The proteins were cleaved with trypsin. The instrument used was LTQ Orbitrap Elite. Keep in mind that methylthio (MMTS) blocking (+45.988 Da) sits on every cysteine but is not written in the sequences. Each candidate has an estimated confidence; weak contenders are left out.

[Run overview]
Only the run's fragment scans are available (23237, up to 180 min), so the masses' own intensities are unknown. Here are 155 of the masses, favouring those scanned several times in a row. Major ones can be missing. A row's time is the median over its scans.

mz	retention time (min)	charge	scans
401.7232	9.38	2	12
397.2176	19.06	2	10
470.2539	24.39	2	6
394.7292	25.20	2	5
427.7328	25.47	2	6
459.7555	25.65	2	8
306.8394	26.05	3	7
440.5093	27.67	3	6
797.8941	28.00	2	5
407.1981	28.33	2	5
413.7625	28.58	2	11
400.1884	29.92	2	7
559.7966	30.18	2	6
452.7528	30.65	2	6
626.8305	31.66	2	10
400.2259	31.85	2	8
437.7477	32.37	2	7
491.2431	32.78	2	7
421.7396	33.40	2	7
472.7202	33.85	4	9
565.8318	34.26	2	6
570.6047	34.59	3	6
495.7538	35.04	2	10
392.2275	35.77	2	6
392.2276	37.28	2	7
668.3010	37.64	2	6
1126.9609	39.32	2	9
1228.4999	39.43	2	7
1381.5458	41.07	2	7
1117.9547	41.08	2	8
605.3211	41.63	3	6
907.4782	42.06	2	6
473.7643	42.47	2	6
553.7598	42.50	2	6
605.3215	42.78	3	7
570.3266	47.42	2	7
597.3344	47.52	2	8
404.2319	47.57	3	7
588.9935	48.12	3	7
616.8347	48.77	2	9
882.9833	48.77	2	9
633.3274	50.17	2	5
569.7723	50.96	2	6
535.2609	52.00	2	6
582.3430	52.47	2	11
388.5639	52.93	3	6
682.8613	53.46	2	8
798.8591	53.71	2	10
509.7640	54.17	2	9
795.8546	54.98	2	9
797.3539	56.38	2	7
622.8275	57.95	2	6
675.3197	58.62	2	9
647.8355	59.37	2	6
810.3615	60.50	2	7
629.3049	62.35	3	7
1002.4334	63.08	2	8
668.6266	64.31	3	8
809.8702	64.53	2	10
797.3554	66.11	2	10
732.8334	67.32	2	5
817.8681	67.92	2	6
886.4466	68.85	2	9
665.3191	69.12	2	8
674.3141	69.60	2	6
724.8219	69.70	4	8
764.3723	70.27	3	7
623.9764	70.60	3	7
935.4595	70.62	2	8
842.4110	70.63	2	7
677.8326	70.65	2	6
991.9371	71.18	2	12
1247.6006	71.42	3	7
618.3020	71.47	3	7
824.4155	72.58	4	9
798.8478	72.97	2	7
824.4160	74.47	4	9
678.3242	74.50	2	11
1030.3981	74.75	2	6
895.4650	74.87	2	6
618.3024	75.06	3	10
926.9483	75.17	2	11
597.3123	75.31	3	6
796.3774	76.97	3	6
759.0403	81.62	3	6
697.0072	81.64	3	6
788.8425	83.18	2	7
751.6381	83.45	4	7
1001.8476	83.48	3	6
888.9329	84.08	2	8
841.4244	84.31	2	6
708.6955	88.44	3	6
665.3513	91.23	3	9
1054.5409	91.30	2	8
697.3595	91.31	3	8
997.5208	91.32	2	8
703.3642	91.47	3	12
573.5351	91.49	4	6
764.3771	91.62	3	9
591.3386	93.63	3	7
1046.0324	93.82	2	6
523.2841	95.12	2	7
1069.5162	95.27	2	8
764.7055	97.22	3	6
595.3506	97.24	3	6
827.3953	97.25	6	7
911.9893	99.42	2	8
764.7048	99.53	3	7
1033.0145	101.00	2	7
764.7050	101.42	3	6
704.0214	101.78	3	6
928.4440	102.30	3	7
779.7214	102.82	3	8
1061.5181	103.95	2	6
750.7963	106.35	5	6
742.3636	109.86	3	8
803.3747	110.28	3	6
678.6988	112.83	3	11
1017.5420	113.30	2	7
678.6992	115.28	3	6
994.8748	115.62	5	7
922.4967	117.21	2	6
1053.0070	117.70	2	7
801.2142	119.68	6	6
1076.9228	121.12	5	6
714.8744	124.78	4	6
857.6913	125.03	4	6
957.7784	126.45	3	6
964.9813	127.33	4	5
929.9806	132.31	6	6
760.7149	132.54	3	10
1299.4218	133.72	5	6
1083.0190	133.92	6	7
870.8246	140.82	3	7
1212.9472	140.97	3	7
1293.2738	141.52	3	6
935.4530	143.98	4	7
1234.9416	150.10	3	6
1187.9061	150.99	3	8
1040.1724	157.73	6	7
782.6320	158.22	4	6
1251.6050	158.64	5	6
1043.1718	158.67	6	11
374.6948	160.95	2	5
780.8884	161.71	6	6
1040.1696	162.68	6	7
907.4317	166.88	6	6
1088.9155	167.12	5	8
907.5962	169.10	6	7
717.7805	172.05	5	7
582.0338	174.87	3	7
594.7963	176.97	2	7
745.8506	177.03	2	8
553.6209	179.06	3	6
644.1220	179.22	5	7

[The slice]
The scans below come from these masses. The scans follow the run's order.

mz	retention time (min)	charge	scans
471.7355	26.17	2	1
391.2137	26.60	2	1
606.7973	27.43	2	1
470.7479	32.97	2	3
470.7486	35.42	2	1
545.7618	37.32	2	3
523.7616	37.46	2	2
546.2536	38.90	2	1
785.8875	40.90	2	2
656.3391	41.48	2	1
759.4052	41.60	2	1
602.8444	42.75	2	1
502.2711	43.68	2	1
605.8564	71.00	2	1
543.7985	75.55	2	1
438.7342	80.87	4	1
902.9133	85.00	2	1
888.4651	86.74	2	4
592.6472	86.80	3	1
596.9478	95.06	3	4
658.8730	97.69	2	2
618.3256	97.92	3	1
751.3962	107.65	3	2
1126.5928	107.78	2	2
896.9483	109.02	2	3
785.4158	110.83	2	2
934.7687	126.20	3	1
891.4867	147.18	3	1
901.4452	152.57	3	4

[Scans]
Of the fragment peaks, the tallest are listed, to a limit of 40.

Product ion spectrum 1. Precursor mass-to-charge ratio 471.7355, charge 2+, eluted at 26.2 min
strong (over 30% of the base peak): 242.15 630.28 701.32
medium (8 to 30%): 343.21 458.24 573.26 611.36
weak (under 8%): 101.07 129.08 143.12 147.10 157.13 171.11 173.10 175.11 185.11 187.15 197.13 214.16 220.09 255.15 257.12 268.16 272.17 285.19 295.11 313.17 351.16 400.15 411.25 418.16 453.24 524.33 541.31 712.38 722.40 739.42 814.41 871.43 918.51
Call: AGIAGDDAPR
Match probability: 99%
Peak labels:
ion	m/z
internal GI-CO	143.12
internal GI	171.11
a3	214.16
b3	242.15
y2-NH3	255.15
y2	272.17
y3	343.21
y7++	351.16
y4	458.24
y5	573.26
y6	630.28
y7	701.32
y8	814.41
y9	871.43

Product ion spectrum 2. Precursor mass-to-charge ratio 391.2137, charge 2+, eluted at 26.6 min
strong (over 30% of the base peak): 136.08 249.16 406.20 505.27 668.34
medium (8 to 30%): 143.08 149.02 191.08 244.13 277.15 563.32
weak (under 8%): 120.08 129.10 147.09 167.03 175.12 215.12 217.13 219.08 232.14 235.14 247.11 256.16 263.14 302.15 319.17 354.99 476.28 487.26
Call: LYVSSGR
Match probability: 95%
Peak labels:
ion	m/z
immonium Y	136.08
y1	175.12
y2-NH3	215.12
y2	232.14
internal YV-CO	235.14
a2	249.16
internal YV	263.14
b2	277.15
y3-NH3	302.15
y3	319.17
y4	406.20
y5-H2O	487.26
y5	505.27
y6	668.34

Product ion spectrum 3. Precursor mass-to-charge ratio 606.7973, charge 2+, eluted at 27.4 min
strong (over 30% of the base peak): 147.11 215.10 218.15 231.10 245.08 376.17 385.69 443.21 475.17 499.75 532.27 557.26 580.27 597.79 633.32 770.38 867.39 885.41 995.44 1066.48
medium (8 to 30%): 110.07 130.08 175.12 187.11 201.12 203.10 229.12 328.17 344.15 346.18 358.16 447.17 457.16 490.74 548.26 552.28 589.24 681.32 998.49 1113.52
Call: VDIDHTGEQAK
Match probability: 99%
Peak labels:
ion	m/z
immonium H	110.07
y1	147.11
a2	187.11
y2-NH3	201.12
b2	215.10
y2	218.15
internal DI	229.12
internal DID	344.15
y7++	385.69
b4	443.21
y9-H2O++	490.74
y9++	499.75
y5	532.27
y10-H2O++	548.26
a5	552.28
y10++	557.26
b5	580.27
prec-H2O++	597.79
y6	633.32
b6	681.32
y7	770.38
b8	867.39
y8	885.41
b9	995.44
y9	998.49
b10	1066.48
y10	1113.52

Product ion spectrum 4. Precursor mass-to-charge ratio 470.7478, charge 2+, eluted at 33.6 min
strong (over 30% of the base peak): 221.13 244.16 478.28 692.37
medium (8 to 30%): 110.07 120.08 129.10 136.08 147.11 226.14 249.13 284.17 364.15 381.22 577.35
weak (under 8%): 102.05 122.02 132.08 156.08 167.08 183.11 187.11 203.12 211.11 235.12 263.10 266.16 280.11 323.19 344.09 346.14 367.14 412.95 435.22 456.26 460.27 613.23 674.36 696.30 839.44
Call: TFDVPPHK
Match probability: 99%
Peak labels:
ion	m/z
immonium H	110.07
immonium F	120.08
y1-H2O	129.10
y1	147.11
a2	221.13
b2	249.13
internal FD	263.10
y2-H2O	266.16
y2	284.17
b3-H2O	346.14
b3	364.15
y3	381.22
y4-H2O	460.27
y4	478.28
y5	577.35
y6-H2O	674.36
y6	692.37
y7	839.44

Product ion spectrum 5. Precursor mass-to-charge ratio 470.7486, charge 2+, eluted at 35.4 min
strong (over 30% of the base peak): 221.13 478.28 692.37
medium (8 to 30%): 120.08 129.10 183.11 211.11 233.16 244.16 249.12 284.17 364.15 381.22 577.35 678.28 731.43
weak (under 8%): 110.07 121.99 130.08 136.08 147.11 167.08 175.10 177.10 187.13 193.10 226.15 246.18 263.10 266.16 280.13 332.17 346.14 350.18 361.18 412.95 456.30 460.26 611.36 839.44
Same precursor as scan 4, but 2 min later. Recurring here: that scan's b3, y1, y2, y3, y4, y5, y6 and y7.
Call: TFDVPPHK
Match probability: 99%
Peak labels:
ion	m/z
immonium H	110.07
immonium F	120.08
y1-H2O	129.10
y1	147.11
a2	221.13
b2	249.12
internal FD	263.10
y2-H2O	266.16
y2	284.17
internal PPH	332.17
b3-H2O	346.14
b3	364.15
y3	381.22
y4-H2O	460.26
y4	478.28
y5	577.35
y6	692.37
y7	839.44

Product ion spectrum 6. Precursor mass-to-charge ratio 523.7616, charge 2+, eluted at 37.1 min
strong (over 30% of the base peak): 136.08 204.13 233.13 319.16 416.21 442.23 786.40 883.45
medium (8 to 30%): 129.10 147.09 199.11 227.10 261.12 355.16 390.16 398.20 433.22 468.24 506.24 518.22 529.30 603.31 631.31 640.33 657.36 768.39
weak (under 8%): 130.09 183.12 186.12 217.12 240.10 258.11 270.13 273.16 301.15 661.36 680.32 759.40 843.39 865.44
Call: YPEQLPN[Deamidated]GK
Match probability: 99%
Peak labels:
ion	m/z
y1-H2O	129.10
y1-NH3	130.09
immonium Y	136.08
y2-H2O	186.12
internal PE-CO	199.11
y2	204.13
internal PE	227.10
a2	233.13
internal EQ-H2O	240.10
internal EQ	258.11
b2	261.12
y3-H2O	301.15
y3	319.16
internal PEQ	355.16
y4-H2O	398.20
y4	416.21
y8-H2O++	433.22
y8++	442.23
internal PEQL	468.24
b4	518.22
y5	529.30
a5	603.31
b5	631.31
y6-NH3	640.33
y6	657.36
internal PEQLPN[Deamidated]	680.32
y7-H2O	768.39
y7	786.40
b7	843.39
y8-H2O	865.44
y8	883.45

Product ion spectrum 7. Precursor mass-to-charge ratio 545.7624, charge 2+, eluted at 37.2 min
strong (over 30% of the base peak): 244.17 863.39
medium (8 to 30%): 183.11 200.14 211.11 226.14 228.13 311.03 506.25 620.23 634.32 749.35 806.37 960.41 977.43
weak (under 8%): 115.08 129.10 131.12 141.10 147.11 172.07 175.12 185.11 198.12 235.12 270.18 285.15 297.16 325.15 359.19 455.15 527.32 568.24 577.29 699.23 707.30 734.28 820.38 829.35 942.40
Call: LNGGDGAFDPK
Match probability: 99%
Peak labels:
ion	m/z
y1-H2O	129.10
y1	147.11
internal NG	172.07
a2	200.14
b2-NH3	211.11
b2	228.13
y2	244.17
b3	285.15
b4-NH3	325.15
y3	359.19
b7-NH3	568.24
y6	634.32
y7	749.35
y8	806.37
b9-H2O	829.35
y9	863.39
y10-NH3	960.41
y10	977.43

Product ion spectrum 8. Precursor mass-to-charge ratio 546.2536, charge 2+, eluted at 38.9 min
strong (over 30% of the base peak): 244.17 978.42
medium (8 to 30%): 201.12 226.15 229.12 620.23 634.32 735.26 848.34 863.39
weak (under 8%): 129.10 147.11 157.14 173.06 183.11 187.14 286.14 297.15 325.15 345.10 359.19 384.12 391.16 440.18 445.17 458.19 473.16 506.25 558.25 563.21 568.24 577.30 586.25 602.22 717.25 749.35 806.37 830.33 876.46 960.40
Compared with scan 7, this peptide measures about 0.98 Da heavier. Recurring here: scan 7's y1, y2, y3, y6, y7, y8 and y9. Shifted by that mass: that scan's b2 to 229.12, b3 to 286.14, y10 to 978.42.
Call: LN[Deamidated]GGDGAFDPK
Match probability: 99%
Peak labels:
ion	m/z
y1-H2O	129.10
y1	147.11
internal N[Deamidated]G	173.06
a2	201.12
y2-H2O	226.15
b2	229.12
y2	244.17
b3	286.14
b4-H2O	325.15
internal N[Deamidated]GGD	345.10
y3	359.19
internal DGAF	391.16
b5-H2O	440.18
b5	458.19
a7	558.25
b7-H2O	568.24
y5	577.30
b7	586.25
y6	634.32
y7	749.35
y8	806.37
b9-H2O	830.33
b9	848.34
y9	863.39
y10-H2O	960.40
y10	978.42

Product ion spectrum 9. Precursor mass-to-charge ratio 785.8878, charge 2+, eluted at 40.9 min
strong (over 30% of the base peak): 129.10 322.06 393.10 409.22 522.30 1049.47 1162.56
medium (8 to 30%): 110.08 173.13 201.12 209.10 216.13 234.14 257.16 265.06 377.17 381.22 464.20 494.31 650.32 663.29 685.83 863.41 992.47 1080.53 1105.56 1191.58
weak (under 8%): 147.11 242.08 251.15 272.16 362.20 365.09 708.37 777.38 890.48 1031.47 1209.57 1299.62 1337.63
Call: TVAHIGETVGDEQSK
Match probability: 99%
Peak labels:
ion	m/z
y1-H2O	129.10
y1	147.11
a2	173.13
b2	201.12
internal AH	209.10
y2-H2O	216.13
y2	234.14
internal HI	251.15
b3	272.16
y3	362.20
a4	381.22
b4	409.22
a5	494.31
b5	522.30
y12++	650.32
y6	663.29
y13++	685.83
b7	708.37
prec-NH3++	777.38
y8	863.41
b9-H2O	890.48
y10-H2O	1031.47
y10	1049.47
b11	1080.53
y11	1162.56
b12	1209.57
y12	1299.62
b13	1337.63

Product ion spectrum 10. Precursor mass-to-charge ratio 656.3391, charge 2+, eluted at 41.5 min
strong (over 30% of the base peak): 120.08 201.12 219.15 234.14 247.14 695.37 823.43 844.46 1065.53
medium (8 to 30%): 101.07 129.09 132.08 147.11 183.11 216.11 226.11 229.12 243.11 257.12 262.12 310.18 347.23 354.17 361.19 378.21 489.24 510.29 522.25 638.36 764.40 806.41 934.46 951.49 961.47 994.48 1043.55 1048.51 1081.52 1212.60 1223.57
Call: VFNQQGQYLSK
Match probability: 99%
Peak labels:
ion	m/z
immonium Q	101.07
immonium F	120.08
y1	147.11
internal LS-H2O	183.11
internal LS	201.12
a2	219.15
y2	234.14
b2	247.14
internal QQ	257.12
internal FN	262.12
y3	347.23
b3	361.19
b4	489.24
y4	510.29
y6	695.37
y7-NH3	806.41
y7	823.43
y8-NH3	934.46
y8	951.49
y9-NH3	1048.51
y9	1065.53
y10	1212.60

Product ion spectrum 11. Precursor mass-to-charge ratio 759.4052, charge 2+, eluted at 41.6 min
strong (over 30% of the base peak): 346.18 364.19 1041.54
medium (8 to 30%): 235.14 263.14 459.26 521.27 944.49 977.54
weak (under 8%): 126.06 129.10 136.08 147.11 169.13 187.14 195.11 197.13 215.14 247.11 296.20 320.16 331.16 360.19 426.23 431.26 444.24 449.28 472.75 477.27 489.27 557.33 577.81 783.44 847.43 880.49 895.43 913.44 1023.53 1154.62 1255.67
Call: VYTIPPPKEQM[Oxidation]AK
Match probability: 95%
Peak labels:
ion	m/z
y1-H2O	129.10
immonium Y	136.08
y1	147.11
internal TI-CO	187.14
internal PP	195.11
internal TI-H2O	197.13
internal TI	215.14
a2	235.14
b2	263.14
b3-H2O	346.18
b3	364.19
a4	449.28
b4-H2O	459.26
y8++	472.75
b4	477.27
y9-CH4SO++	489.27
y9++	521.27
y10++	577.81
y7	847.43
y8-CH4SO	880.49
y8	944.49
y9-CH4SO	977.54
y9-H2O	1023.53
y9	1041.54
y10	1154.62
y11	1255.67

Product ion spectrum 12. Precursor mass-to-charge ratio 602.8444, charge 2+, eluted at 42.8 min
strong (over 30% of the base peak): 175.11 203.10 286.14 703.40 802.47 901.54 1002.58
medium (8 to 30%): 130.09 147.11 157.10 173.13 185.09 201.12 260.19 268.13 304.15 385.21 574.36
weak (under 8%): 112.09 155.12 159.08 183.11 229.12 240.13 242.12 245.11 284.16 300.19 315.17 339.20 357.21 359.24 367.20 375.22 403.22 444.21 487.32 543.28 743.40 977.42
Call: TTTVVESQVIK
Match probability: 99%
Peak labels:
ion	m/z
y1-NH3	130.09
y1	147.11
internal TV-CO	173.13
a2	175.11
internal TV-H2O	183.11
b2-H2O	185.09
internal TV	201.12
b2	203.10
internal VE	229.12
b3-H2O	286.14
internal TVV	300.19
b3	304.15
internal SQV	315.17
a4	375.22
b4-H2O	385.21
b4	403.22
internal VESQ	444.21
y4	487.32
y5	574.36
y6	703.40
y7	802.47
y8	901.54
y9	1002.58

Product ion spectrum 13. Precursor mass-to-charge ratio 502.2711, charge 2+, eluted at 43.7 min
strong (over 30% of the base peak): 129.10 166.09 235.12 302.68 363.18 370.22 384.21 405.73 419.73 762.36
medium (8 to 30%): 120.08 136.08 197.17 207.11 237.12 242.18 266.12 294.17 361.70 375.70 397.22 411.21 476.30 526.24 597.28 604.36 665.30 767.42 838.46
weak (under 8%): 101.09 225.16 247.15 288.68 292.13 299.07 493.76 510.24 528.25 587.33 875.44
Call: KLPHQYAF
Match probability: 99%
Peak labels:
ion	m/z
immonium F	120.08
immonium Y	136.08
y1	166.09
b2-NH3	225.16
internal PH	235.12
y2	237.12
b2	242.18
internal HQ	266.12
internal QY	292.13
b5-NH3++	294.17
b5++	302.68
internal PHQ	363.18
b6-NH3++	375.70
b6++	384.21
b7-NH3++	411.21
b7++	419.73
b4	476.30
prec-NH3++	493.76
y4-H2O	510.24
internal PHQY	526.24
y4	528.25
b5-NH3	587.33
internal PHQYA	597.28
b5	604.36
y5	665.30
y6	762.36
b6	767.42
b7	838.46
y7	875.44

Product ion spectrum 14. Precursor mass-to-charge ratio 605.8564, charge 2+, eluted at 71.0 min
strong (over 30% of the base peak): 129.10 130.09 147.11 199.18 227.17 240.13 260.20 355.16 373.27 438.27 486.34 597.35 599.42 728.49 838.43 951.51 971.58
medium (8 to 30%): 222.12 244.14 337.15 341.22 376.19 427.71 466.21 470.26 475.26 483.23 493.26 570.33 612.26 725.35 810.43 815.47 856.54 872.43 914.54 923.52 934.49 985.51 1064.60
Call: [Gln->pyro-Glu]-QKDQELLLIK
Match probability: 50%
Could also be: [Gln->pyro-Glu]-QKDQELLLLK, probability 50%
Peak labels (first sequence):
ion	m/z
y1-H2O	129.10
y1-NH3	130.09
y1	147.11
b2-H2O	222.12
b2	240.13
y2	260.20
b3-H2O	337.15
b3	355.16
b4	483.23
prec-NH3++	597.35
b5	612.26
b6	725.35
y6	728.49
a7	810.43
b7	838.43
a8	923.52
b8-NH3	934.49
b8	951.51
y8	971.58
b9	1064.60

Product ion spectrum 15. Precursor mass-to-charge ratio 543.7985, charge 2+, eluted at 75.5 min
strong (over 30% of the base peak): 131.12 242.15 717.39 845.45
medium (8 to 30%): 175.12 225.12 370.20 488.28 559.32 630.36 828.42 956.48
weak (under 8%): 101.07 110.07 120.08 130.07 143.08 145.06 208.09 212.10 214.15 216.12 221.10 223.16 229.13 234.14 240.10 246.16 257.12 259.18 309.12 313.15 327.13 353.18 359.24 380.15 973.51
Call: not identified

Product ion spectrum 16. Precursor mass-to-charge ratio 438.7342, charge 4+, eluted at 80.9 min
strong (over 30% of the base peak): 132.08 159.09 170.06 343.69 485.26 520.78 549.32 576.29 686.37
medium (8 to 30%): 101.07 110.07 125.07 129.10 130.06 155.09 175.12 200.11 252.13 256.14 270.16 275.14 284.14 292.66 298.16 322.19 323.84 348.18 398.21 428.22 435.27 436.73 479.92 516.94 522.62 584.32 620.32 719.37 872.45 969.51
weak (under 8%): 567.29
Call: WKPTAQAPWHNIFR
Match probability: 50%
Could also be: WKPTAQAPWHNLFR, probability 50%
Peak labels (first sequence):
ion	m/z
immonium H	110.07
immonium W	159.09
y1	175.12
internal PW-CO	256.14
internal PW	284.14
b5++	292.66
b2-NH3	298.16
y2	322.19
y7+++	323.84
y5++	343.69
b6-NH3++	348.18
y6-NH3++	428.22
y3	435.27
y6++	436.73
y12+++	479.92
y7++	485.26
y8++	520.78
y13+++	522.62
y4	549.32
b5-NH3	567.29
y9-NH3++	576.29
b5	584.32
y10++	620.32
y5	686.37
y12++	719.37
y6	872.45
y7	969.51

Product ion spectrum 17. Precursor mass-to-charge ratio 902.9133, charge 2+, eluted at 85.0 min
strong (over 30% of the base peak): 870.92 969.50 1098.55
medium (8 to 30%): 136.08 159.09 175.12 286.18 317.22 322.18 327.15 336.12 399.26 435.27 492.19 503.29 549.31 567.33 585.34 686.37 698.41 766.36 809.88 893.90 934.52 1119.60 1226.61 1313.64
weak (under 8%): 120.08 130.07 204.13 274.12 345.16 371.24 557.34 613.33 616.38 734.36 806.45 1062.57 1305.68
Call: WSAM[Oxidation]SQEPWHNIFR
Match probability: 99%
Peak labels:
ion	m/z
immonium F	120.08
immonium W	159.09
y1	175.12
b2	274.12
y2	322.18
b3-H2O	327.15
b3	345.16
y3	435.27
b4	492.19
y4	549.31
y5	686.37
y12-CH4SO++	734.36
y12++	766.36
y13++	809.88
prec-CH4SO++	870.92
prec-H2O++	893.90
y7	969.50
y8	1098.55
y9	1226.61
y10	1313.64

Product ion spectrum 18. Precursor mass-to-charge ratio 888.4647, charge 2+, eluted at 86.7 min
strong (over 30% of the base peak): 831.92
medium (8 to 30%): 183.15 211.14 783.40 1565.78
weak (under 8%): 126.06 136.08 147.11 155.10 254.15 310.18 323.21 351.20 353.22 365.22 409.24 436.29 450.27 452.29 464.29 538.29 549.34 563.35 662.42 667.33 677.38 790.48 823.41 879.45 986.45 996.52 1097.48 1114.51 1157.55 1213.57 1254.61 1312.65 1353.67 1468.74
Call: IPPGVVVQGFDEEVYK
Match probability: 99%
Peak labels:
ion	m/z
immonium Y	136.08
y1	147.11
a2	183.15
b2	211.14
internal PGV	254.15
y2	310.18
internal PGVV	353.22
b4	365.22
y3	409.24
a5	436.29
internal PPGVV	450.27
internal PGVVV	452.29
b5	464.29
y4	538.29
internal PPGVVV	549.34
b6	563.35
b7	662.42
y5	667.33
y14++	783.40
b8	790.48
y15-NH3++	823.41
y15++	831.92
y8	986.45
y9-NH3	1097.48
y9	1114.51
y10	1213.57
y11	1312.65
y13	1468.74
y14	1565.78

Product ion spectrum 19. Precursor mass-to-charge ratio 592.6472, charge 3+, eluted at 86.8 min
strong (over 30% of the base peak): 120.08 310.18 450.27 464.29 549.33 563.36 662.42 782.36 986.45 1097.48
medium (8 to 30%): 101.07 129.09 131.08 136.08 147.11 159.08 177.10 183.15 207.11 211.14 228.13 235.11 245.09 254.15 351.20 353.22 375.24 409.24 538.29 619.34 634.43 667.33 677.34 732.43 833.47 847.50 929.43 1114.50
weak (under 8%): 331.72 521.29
Same neutral mass as scan 18, in a different charge state and at about the same time. Shared peaks include scan 18's b7, y1, y2, y3, y4, y5, y8 and y9.
Call: IPPGVVVQGFDEEVYK
Match probability: 99%
Peak labels:
ion	m/z
immonium Q	101.07
immonium F	120.08
immonium Y	136.08
y1	147.11
a2	183.15
b2	211.14
internal VQ	228.13
internal PGV	254.15
y2	310.18
internal PGVV	353.22
y3	409.24
internal PPGVV	450.27
b5	464.29
y4	538.29
b6	563.36
a7	634.43
b7	662.42
y5	667.33
y6	782.36
b9	847.50
y7	929.43
y8	986.45
y9-NH3	1097.48
y9	1114.50

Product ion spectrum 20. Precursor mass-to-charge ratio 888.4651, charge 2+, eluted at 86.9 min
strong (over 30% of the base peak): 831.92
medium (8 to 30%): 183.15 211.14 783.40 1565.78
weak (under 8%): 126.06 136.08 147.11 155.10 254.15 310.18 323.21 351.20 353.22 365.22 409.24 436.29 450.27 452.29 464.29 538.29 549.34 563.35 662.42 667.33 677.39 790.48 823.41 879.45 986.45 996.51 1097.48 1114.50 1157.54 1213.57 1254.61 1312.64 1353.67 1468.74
Same precursor as scan 18 and at about the same time. Recurring here: that scan's y8, y9, y10, y11, y13, y14, y14++ and y15++.
Call: IPPGVVVQGFDEEVYK
Match probability: 99%
Peak labels:
ion	m/z
immonium Y	136.08
y1	147.11
a2	183.15
b2	211.14
internal PGV	254.15
y2	310.18
internal PGVV	353.22
b4	365.22
y3	409.24
a5	436.29
internal PPGVV	450.27
internal PGVVV	452.29
b5	464.29
y4	538.29
internal PPGVVV	549.34
b6	563.35
b7	662.42
y5	667.33
y14++	783.40
b8	790.48
y15-NH3++	823.41
y15++	831.92
y8	986.45
y9-NH3	1097.48
y9	1114.50
y10	1213.57
y11	1312.64
y13	1468.74
y14	1565.78

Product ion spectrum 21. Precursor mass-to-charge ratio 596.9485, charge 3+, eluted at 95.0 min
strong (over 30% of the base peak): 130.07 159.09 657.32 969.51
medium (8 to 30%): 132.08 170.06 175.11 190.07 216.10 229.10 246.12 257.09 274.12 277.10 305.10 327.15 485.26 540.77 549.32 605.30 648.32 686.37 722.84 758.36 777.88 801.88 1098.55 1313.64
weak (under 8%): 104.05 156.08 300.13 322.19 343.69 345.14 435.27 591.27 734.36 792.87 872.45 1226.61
Against scan 17, the neutral mass is about 15.99 Da lighter. Recurring here: scan 17's y2, y3, y4, y5, y7, y8, y9 and y10. Shifted by that mass, divided by the ion's charge: that scan's y12++ to 758.36, y13++ to 801.88.
Call: WSAMSQEPWHNIFR
Match probability: 99%
Peak labels:
ion	m/z
immonium M	104.05
immonium W	159.09
internal SQ	216.10
a2	246.12
b2	274.12
y2	322.19
b3-H2O	327.15
y5++	343.69
internal SQE	345.14
y3	435.27
y7++	485.26
y8-H2O++	540.77
y4	549.32
prec-NH3+++	591.27
y9-NH3++	605.30
y10-H2O++	648.32
y10++	657.32
y5	686.37
y11++	722.84
y12++	758.36
y13-H2O++	792.87
y13++	801.88
y6	872.45
y7	969.51
y8	1098.55
y9	1226.61
y10	1313.64

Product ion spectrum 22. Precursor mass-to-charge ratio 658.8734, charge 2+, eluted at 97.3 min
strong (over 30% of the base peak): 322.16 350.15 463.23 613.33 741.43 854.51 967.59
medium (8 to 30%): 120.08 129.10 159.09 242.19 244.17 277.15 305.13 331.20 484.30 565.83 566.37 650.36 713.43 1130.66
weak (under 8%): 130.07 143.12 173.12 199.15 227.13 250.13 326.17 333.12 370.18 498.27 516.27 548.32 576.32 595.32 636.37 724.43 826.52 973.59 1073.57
Call: WYLQKPGLSPK
Match probability: 98%
Peak labels:
ion	m/z
y1-H2O	129.10
immonium W	159.09
y2	244.17
a2	322.16
y3	331.20
b2	350.15
b3	463.23
y9++	484.30
y10++	565.83
prec-NH3++	650.36
y8	854.51
y9	967.59
b9	1073.57
y10	1130.66

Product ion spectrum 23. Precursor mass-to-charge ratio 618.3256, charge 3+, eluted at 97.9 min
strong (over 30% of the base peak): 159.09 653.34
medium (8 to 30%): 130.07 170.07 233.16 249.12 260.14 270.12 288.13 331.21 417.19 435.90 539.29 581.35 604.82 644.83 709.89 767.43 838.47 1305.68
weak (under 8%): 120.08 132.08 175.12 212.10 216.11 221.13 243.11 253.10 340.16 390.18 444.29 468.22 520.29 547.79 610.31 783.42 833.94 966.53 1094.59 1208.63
Call: WTFIPNQQAWHLGVR
Match probability: 99%
Peak labels:
ion	m/z
immonium F	120.08
immonium W	159.09
y1	175.12
internal PN	212.10
internal TF-CO	221.13
internal TF	249.12
a2	260.14
b2-H2O	270.12
b2	288.13
y3	331.21
internal PNQ	340.16
b3-H2O	417.19
y4	444.29
internal PNQQ	468.22
y9++	547.79
y5	581.35
y10++	604.82
y11-NH3++	644.83
y11++	653.34
y12++	709.89
y6	767.43
y13++	783.42
y14++	833.94
y7	838.47
y8	966.53
y9	1094.59
y10	1208.63
y11	1305.68

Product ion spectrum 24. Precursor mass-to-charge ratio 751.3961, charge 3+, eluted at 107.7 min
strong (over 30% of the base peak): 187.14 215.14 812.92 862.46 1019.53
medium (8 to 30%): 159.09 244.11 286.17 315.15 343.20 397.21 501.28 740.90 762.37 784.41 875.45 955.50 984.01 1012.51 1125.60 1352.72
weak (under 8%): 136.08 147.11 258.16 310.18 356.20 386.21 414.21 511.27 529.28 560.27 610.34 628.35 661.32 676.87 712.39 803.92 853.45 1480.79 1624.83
Call: TLAGWVGSGAGGIIHLTTYSYK
Match probability: 99%
Peak labels:
ion	m/z
immonium Y	136.08
y1	147.11
immonium W	159.09
a2	187.14
b2	215.14
internal GW	244.11
b3	286.17
y2	310.18
b4	343.20
y3	397.21
internal AGWV	414.21
a5	501.28
b5-H2O	511.27
b5	529.28
y4	560.27
b6-H2O	610.34
b6	628.35
y5	661.32
y12++	676.87
y13++	712.39
y14++	740.90
y6	762.37
y15++	784.41
y16-H2O++	803.92
y16++	812.92
y17-H2O++	853.45
y17++	862.46
y7	875.45
y18++	955.50
y19++	984.01
y8	1012.51
y20++	1019.53
y9	1125.60
y12	1352.72
y14	1480.79
y16	1624.83

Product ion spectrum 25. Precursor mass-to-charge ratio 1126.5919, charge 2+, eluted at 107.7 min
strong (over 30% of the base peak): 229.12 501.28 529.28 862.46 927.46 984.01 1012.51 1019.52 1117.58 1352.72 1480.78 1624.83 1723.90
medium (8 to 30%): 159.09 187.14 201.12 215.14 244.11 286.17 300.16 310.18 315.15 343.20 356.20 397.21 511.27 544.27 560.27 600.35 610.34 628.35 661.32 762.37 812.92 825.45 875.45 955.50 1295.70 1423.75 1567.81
Same neutral mass as scan 24, in a different charge state and at about the same time. The peaks in common include scan 24's y12, y14, y16, y16++, y17++, y18++, y19++ and y20++.
Call: TLAGWVGSGAGGIIHLTTYSYK
Match probability: 99%
Peak labels:
ion	m/z
immonium W	159.09
a2	187.14
b2	215.14
y2	310.18
internal AGW	315.15
b4	343.20
y3	397.21
a5	501.28
b5-H2O	511.27
b5	529.28
y4	560.27
a6	600.35
b6-H2O	610.34
b6	628.35
y5	661.32
y6	762.37
y16++	812.92
y17++	862.46
y7	875.45
y18++	955.50
y19++	984.01
y8	1012.51
y20++	1019.52
prec-H2O++	1117.58
y11	1295.70
y12	1352.72
y13	1423.75
y14	1480.78
y15	1567.81
y16	1624.83
y17	1723.90

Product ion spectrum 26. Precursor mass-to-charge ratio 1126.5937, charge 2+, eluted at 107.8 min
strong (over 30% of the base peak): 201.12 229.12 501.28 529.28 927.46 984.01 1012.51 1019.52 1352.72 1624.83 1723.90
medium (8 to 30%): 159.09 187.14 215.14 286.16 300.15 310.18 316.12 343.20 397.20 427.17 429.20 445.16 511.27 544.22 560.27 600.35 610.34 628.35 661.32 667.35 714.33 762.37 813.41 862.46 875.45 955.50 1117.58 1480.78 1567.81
Same precursor as scan 25 and at about the same time. The peaks in common include that scan's y14, y15, y16, y17, y17++, y18++, y19++ and y20++.
Call: TLAGWVGSGAGGIIHLTTYSYK
Match probability: 99%
Peak labels:
ion	m/z
immonium W	159.09
b2	215.14
internal WV	286.16
y2	310.18
b4	343.20
y3	397.20
a5	501.28
b5-H2O	511.27
b5	529.28
y4	560.27
a6	600.35
b6-H2O	610.34
b6	628.35
y5	661.32
y6	762.37
y17++	862.46
y7	875.45
y18++	955.50
y19++	984.01
y8	1012.51
y20++	1019.52
prec-H2O++	1117.58
y12	1352.72
y14	1480.78
y15	1567.81
y16	1624.83
y17	1723.90

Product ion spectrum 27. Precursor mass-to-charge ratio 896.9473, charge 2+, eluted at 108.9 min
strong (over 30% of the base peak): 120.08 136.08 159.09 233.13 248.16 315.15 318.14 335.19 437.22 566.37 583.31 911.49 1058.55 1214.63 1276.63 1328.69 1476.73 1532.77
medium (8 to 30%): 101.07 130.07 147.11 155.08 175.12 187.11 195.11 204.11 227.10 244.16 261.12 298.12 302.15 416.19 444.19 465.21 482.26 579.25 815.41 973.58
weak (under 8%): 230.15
Call: YPGFNGVFSQITFSTK
Match probability: 99%
Peak labels:
ion	m/z
immonium Q	101.07
immonium F	120.08
immonium Y	136.08
y1	147.11
internal PG	155.08
y2-H2O	230.15
a2	233.13
y2	248.16
b2	261.12
internal PGF	302.15
b3	318.14
y3	335.19
internal PGFN	416.19
a4	437.22
b4	465.21
y4	482.26
b5	579.25
y5	583.31
y15++	815.41
y8	911.49
y9	1058.55
y11	1214.63
y12	1328.69
y14	1532.77

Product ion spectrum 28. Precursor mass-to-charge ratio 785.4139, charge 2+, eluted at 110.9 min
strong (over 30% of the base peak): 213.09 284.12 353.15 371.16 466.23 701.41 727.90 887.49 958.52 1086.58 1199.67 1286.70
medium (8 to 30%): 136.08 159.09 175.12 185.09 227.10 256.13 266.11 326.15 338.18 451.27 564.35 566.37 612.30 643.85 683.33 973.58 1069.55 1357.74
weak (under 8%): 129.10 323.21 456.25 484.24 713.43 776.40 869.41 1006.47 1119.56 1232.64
Call: DPASIQAWHLLYR
Match probability: 99%
Peak labels:
ion	m/z
immonium Y	136.08
immonium W	159.09
y1	175.12
a2	185.09
b2	213.09
a3	256.13
b3-H2O	266.11
b3	284.12
y2	338.18
b4-H2O	353.15
b4	371.16
y3	451.27
a5	456.25
b5-H2O	466.23
b5	484.24
y4	564.35
b6	612.30
y10++	643.85
b7	683.33
y5	701.41
y12++	727.90
prec-H2O++	776.40
b8	869.41
y6	887.49
y7	958.52
b9	1006.47
y8-NH3	1069.55
y8	1086.58
b10	1119.56
y9	1199.67
b11	1232.64
y10	1286.70
y11	1357.74

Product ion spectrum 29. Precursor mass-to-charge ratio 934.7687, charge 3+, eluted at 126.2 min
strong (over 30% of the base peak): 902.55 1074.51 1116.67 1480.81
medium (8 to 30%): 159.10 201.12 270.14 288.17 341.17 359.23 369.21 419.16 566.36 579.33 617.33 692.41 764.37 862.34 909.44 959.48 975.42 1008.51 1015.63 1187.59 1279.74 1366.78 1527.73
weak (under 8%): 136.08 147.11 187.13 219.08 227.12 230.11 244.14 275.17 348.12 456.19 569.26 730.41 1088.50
Call: SMEAWQEILAN[Deamidated]PDQIDNDIDNLQK as its M+1 isotope
Match probability: 85%
Peak labels:
ion	m/z
y1	147.11
b2	219.08
y2	275.17
b3	348.12
b4	419.16
internal PDQID	569.26
y5	617.33
y6	730.41
y13++	764.37
b7	862.34
y8	959.48
b8	975.42
y9	1074.51
b9	1088.50
y10	1187.59
y13	1527.73

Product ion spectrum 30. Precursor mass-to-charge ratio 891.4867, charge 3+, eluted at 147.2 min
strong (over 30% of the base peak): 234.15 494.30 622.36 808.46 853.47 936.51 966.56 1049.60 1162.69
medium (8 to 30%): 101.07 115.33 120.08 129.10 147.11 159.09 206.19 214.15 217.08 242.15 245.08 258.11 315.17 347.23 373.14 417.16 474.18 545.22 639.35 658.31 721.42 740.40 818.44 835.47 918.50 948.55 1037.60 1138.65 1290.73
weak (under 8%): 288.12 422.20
Call: QPVNSLTILATDEQLLQSVQFLSK
Match probability: 99%
Peak labels:
ion	m/z
a1	101.07
immonium F	120.08
y1-H2O	129.10
y1	147.11
internal QL-CO	214.15
internal TD	217.08
y2	234.15
internal QL	242.15
internal DE	245.08
internal EQ	258.11
internal ATD	288.12
internal NSL	315.17
y3	347.23
internal DEQ	373.14
internal ATDE	417.16
b4-NH3	422.20
internal TDEQ	474.18
y4	494.30
y5	622.36
b6	639.35
y6	721.42
b7	740.40
y7	808.46
y14++	818.44
b8-H2O	835.47
b8	853.47
y8-H2O	918.50
y8	936.51
b9-H2O	948.55
b9	966.56
b10	1037.60
y9	1049.60
b11	1138.65
y10	1162.69
y11	1290.73

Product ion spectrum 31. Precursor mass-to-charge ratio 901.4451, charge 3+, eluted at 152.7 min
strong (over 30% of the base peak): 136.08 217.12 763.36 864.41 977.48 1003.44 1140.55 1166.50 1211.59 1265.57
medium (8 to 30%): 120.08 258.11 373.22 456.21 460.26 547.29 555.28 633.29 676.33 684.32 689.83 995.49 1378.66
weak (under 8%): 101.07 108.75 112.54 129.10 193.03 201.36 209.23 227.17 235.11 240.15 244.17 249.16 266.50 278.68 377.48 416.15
Call: APSAEVEM[Oxidation]TAYVLLAYLTSESSRPT
Match probability: 99%
Peak labels:
ion	m/z
immonium Y	136.08
y2	217.12
internal LL	227.17
internal AY	235.11
y3	373.22
b5	456.21
b6	555.28
y6	676.33
b7	684.32
y7	763.36
y8	864.41
y9	977.48
b10	1003.44
y10	1140.55
b11	1166.50
y11	1211.59
b12	1265.57
b13	1378.66

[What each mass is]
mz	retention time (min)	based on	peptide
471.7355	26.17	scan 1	AGIAGDDAPR
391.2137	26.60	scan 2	LYVSSGR
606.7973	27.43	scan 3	VDIDHTGEQAK
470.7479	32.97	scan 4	TFDVPPHK
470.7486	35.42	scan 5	TFDVPPHK
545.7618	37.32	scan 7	LNGGDGAFDPK
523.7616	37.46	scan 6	YPEQLPN[Deamidated]GK
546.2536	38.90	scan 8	LN[Deamidated]GGDGAFDPK
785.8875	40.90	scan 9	TVAHIGETVGDEQSK
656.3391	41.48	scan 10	VFNQQGQYLSK
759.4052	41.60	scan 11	VYTIPPPKEQM[Oxidation]AK
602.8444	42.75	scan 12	TTTVVESQVIK
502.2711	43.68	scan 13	KLPHQYAF
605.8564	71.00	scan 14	[Gln->pyro-Glu]-QKDQELLLIK (I or L uncertain)
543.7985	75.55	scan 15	no label
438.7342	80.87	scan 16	WKPTAQAPWHNIFR (I or L uncertain)
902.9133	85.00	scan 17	WSAM[Oxidation]SQEPWHNIFR
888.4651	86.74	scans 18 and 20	IPPGVVVQGFDEEVYK
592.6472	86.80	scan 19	IPPGVVVQGFDEEVYK
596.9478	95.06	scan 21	WSAMSQEPWHNIFR
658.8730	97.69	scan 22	WYLQKPGLSPK
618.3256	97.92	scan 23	WTFIPNQQAWHLGVR
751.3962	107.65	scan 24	TLAGWVGSGAGGIIHLTTYSYK
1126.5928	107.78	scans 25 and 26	TLAGWVGSGAGGIIHLTTYSYK
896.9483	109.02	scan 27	YPGFNGVFSQITFSTK
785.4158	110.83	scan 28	DPASIQAWHLLYR
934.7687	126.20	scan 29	SMEAWQEILAN[Deamidated]PDQIDNDIDNLQK as its M+1 isotope
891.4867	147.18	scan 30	QPVNSLTILATDEQLLQSVQFLSK
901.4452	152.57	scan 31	APSAEVEM[Oxidation]TAYVLLAYLTSESSRPT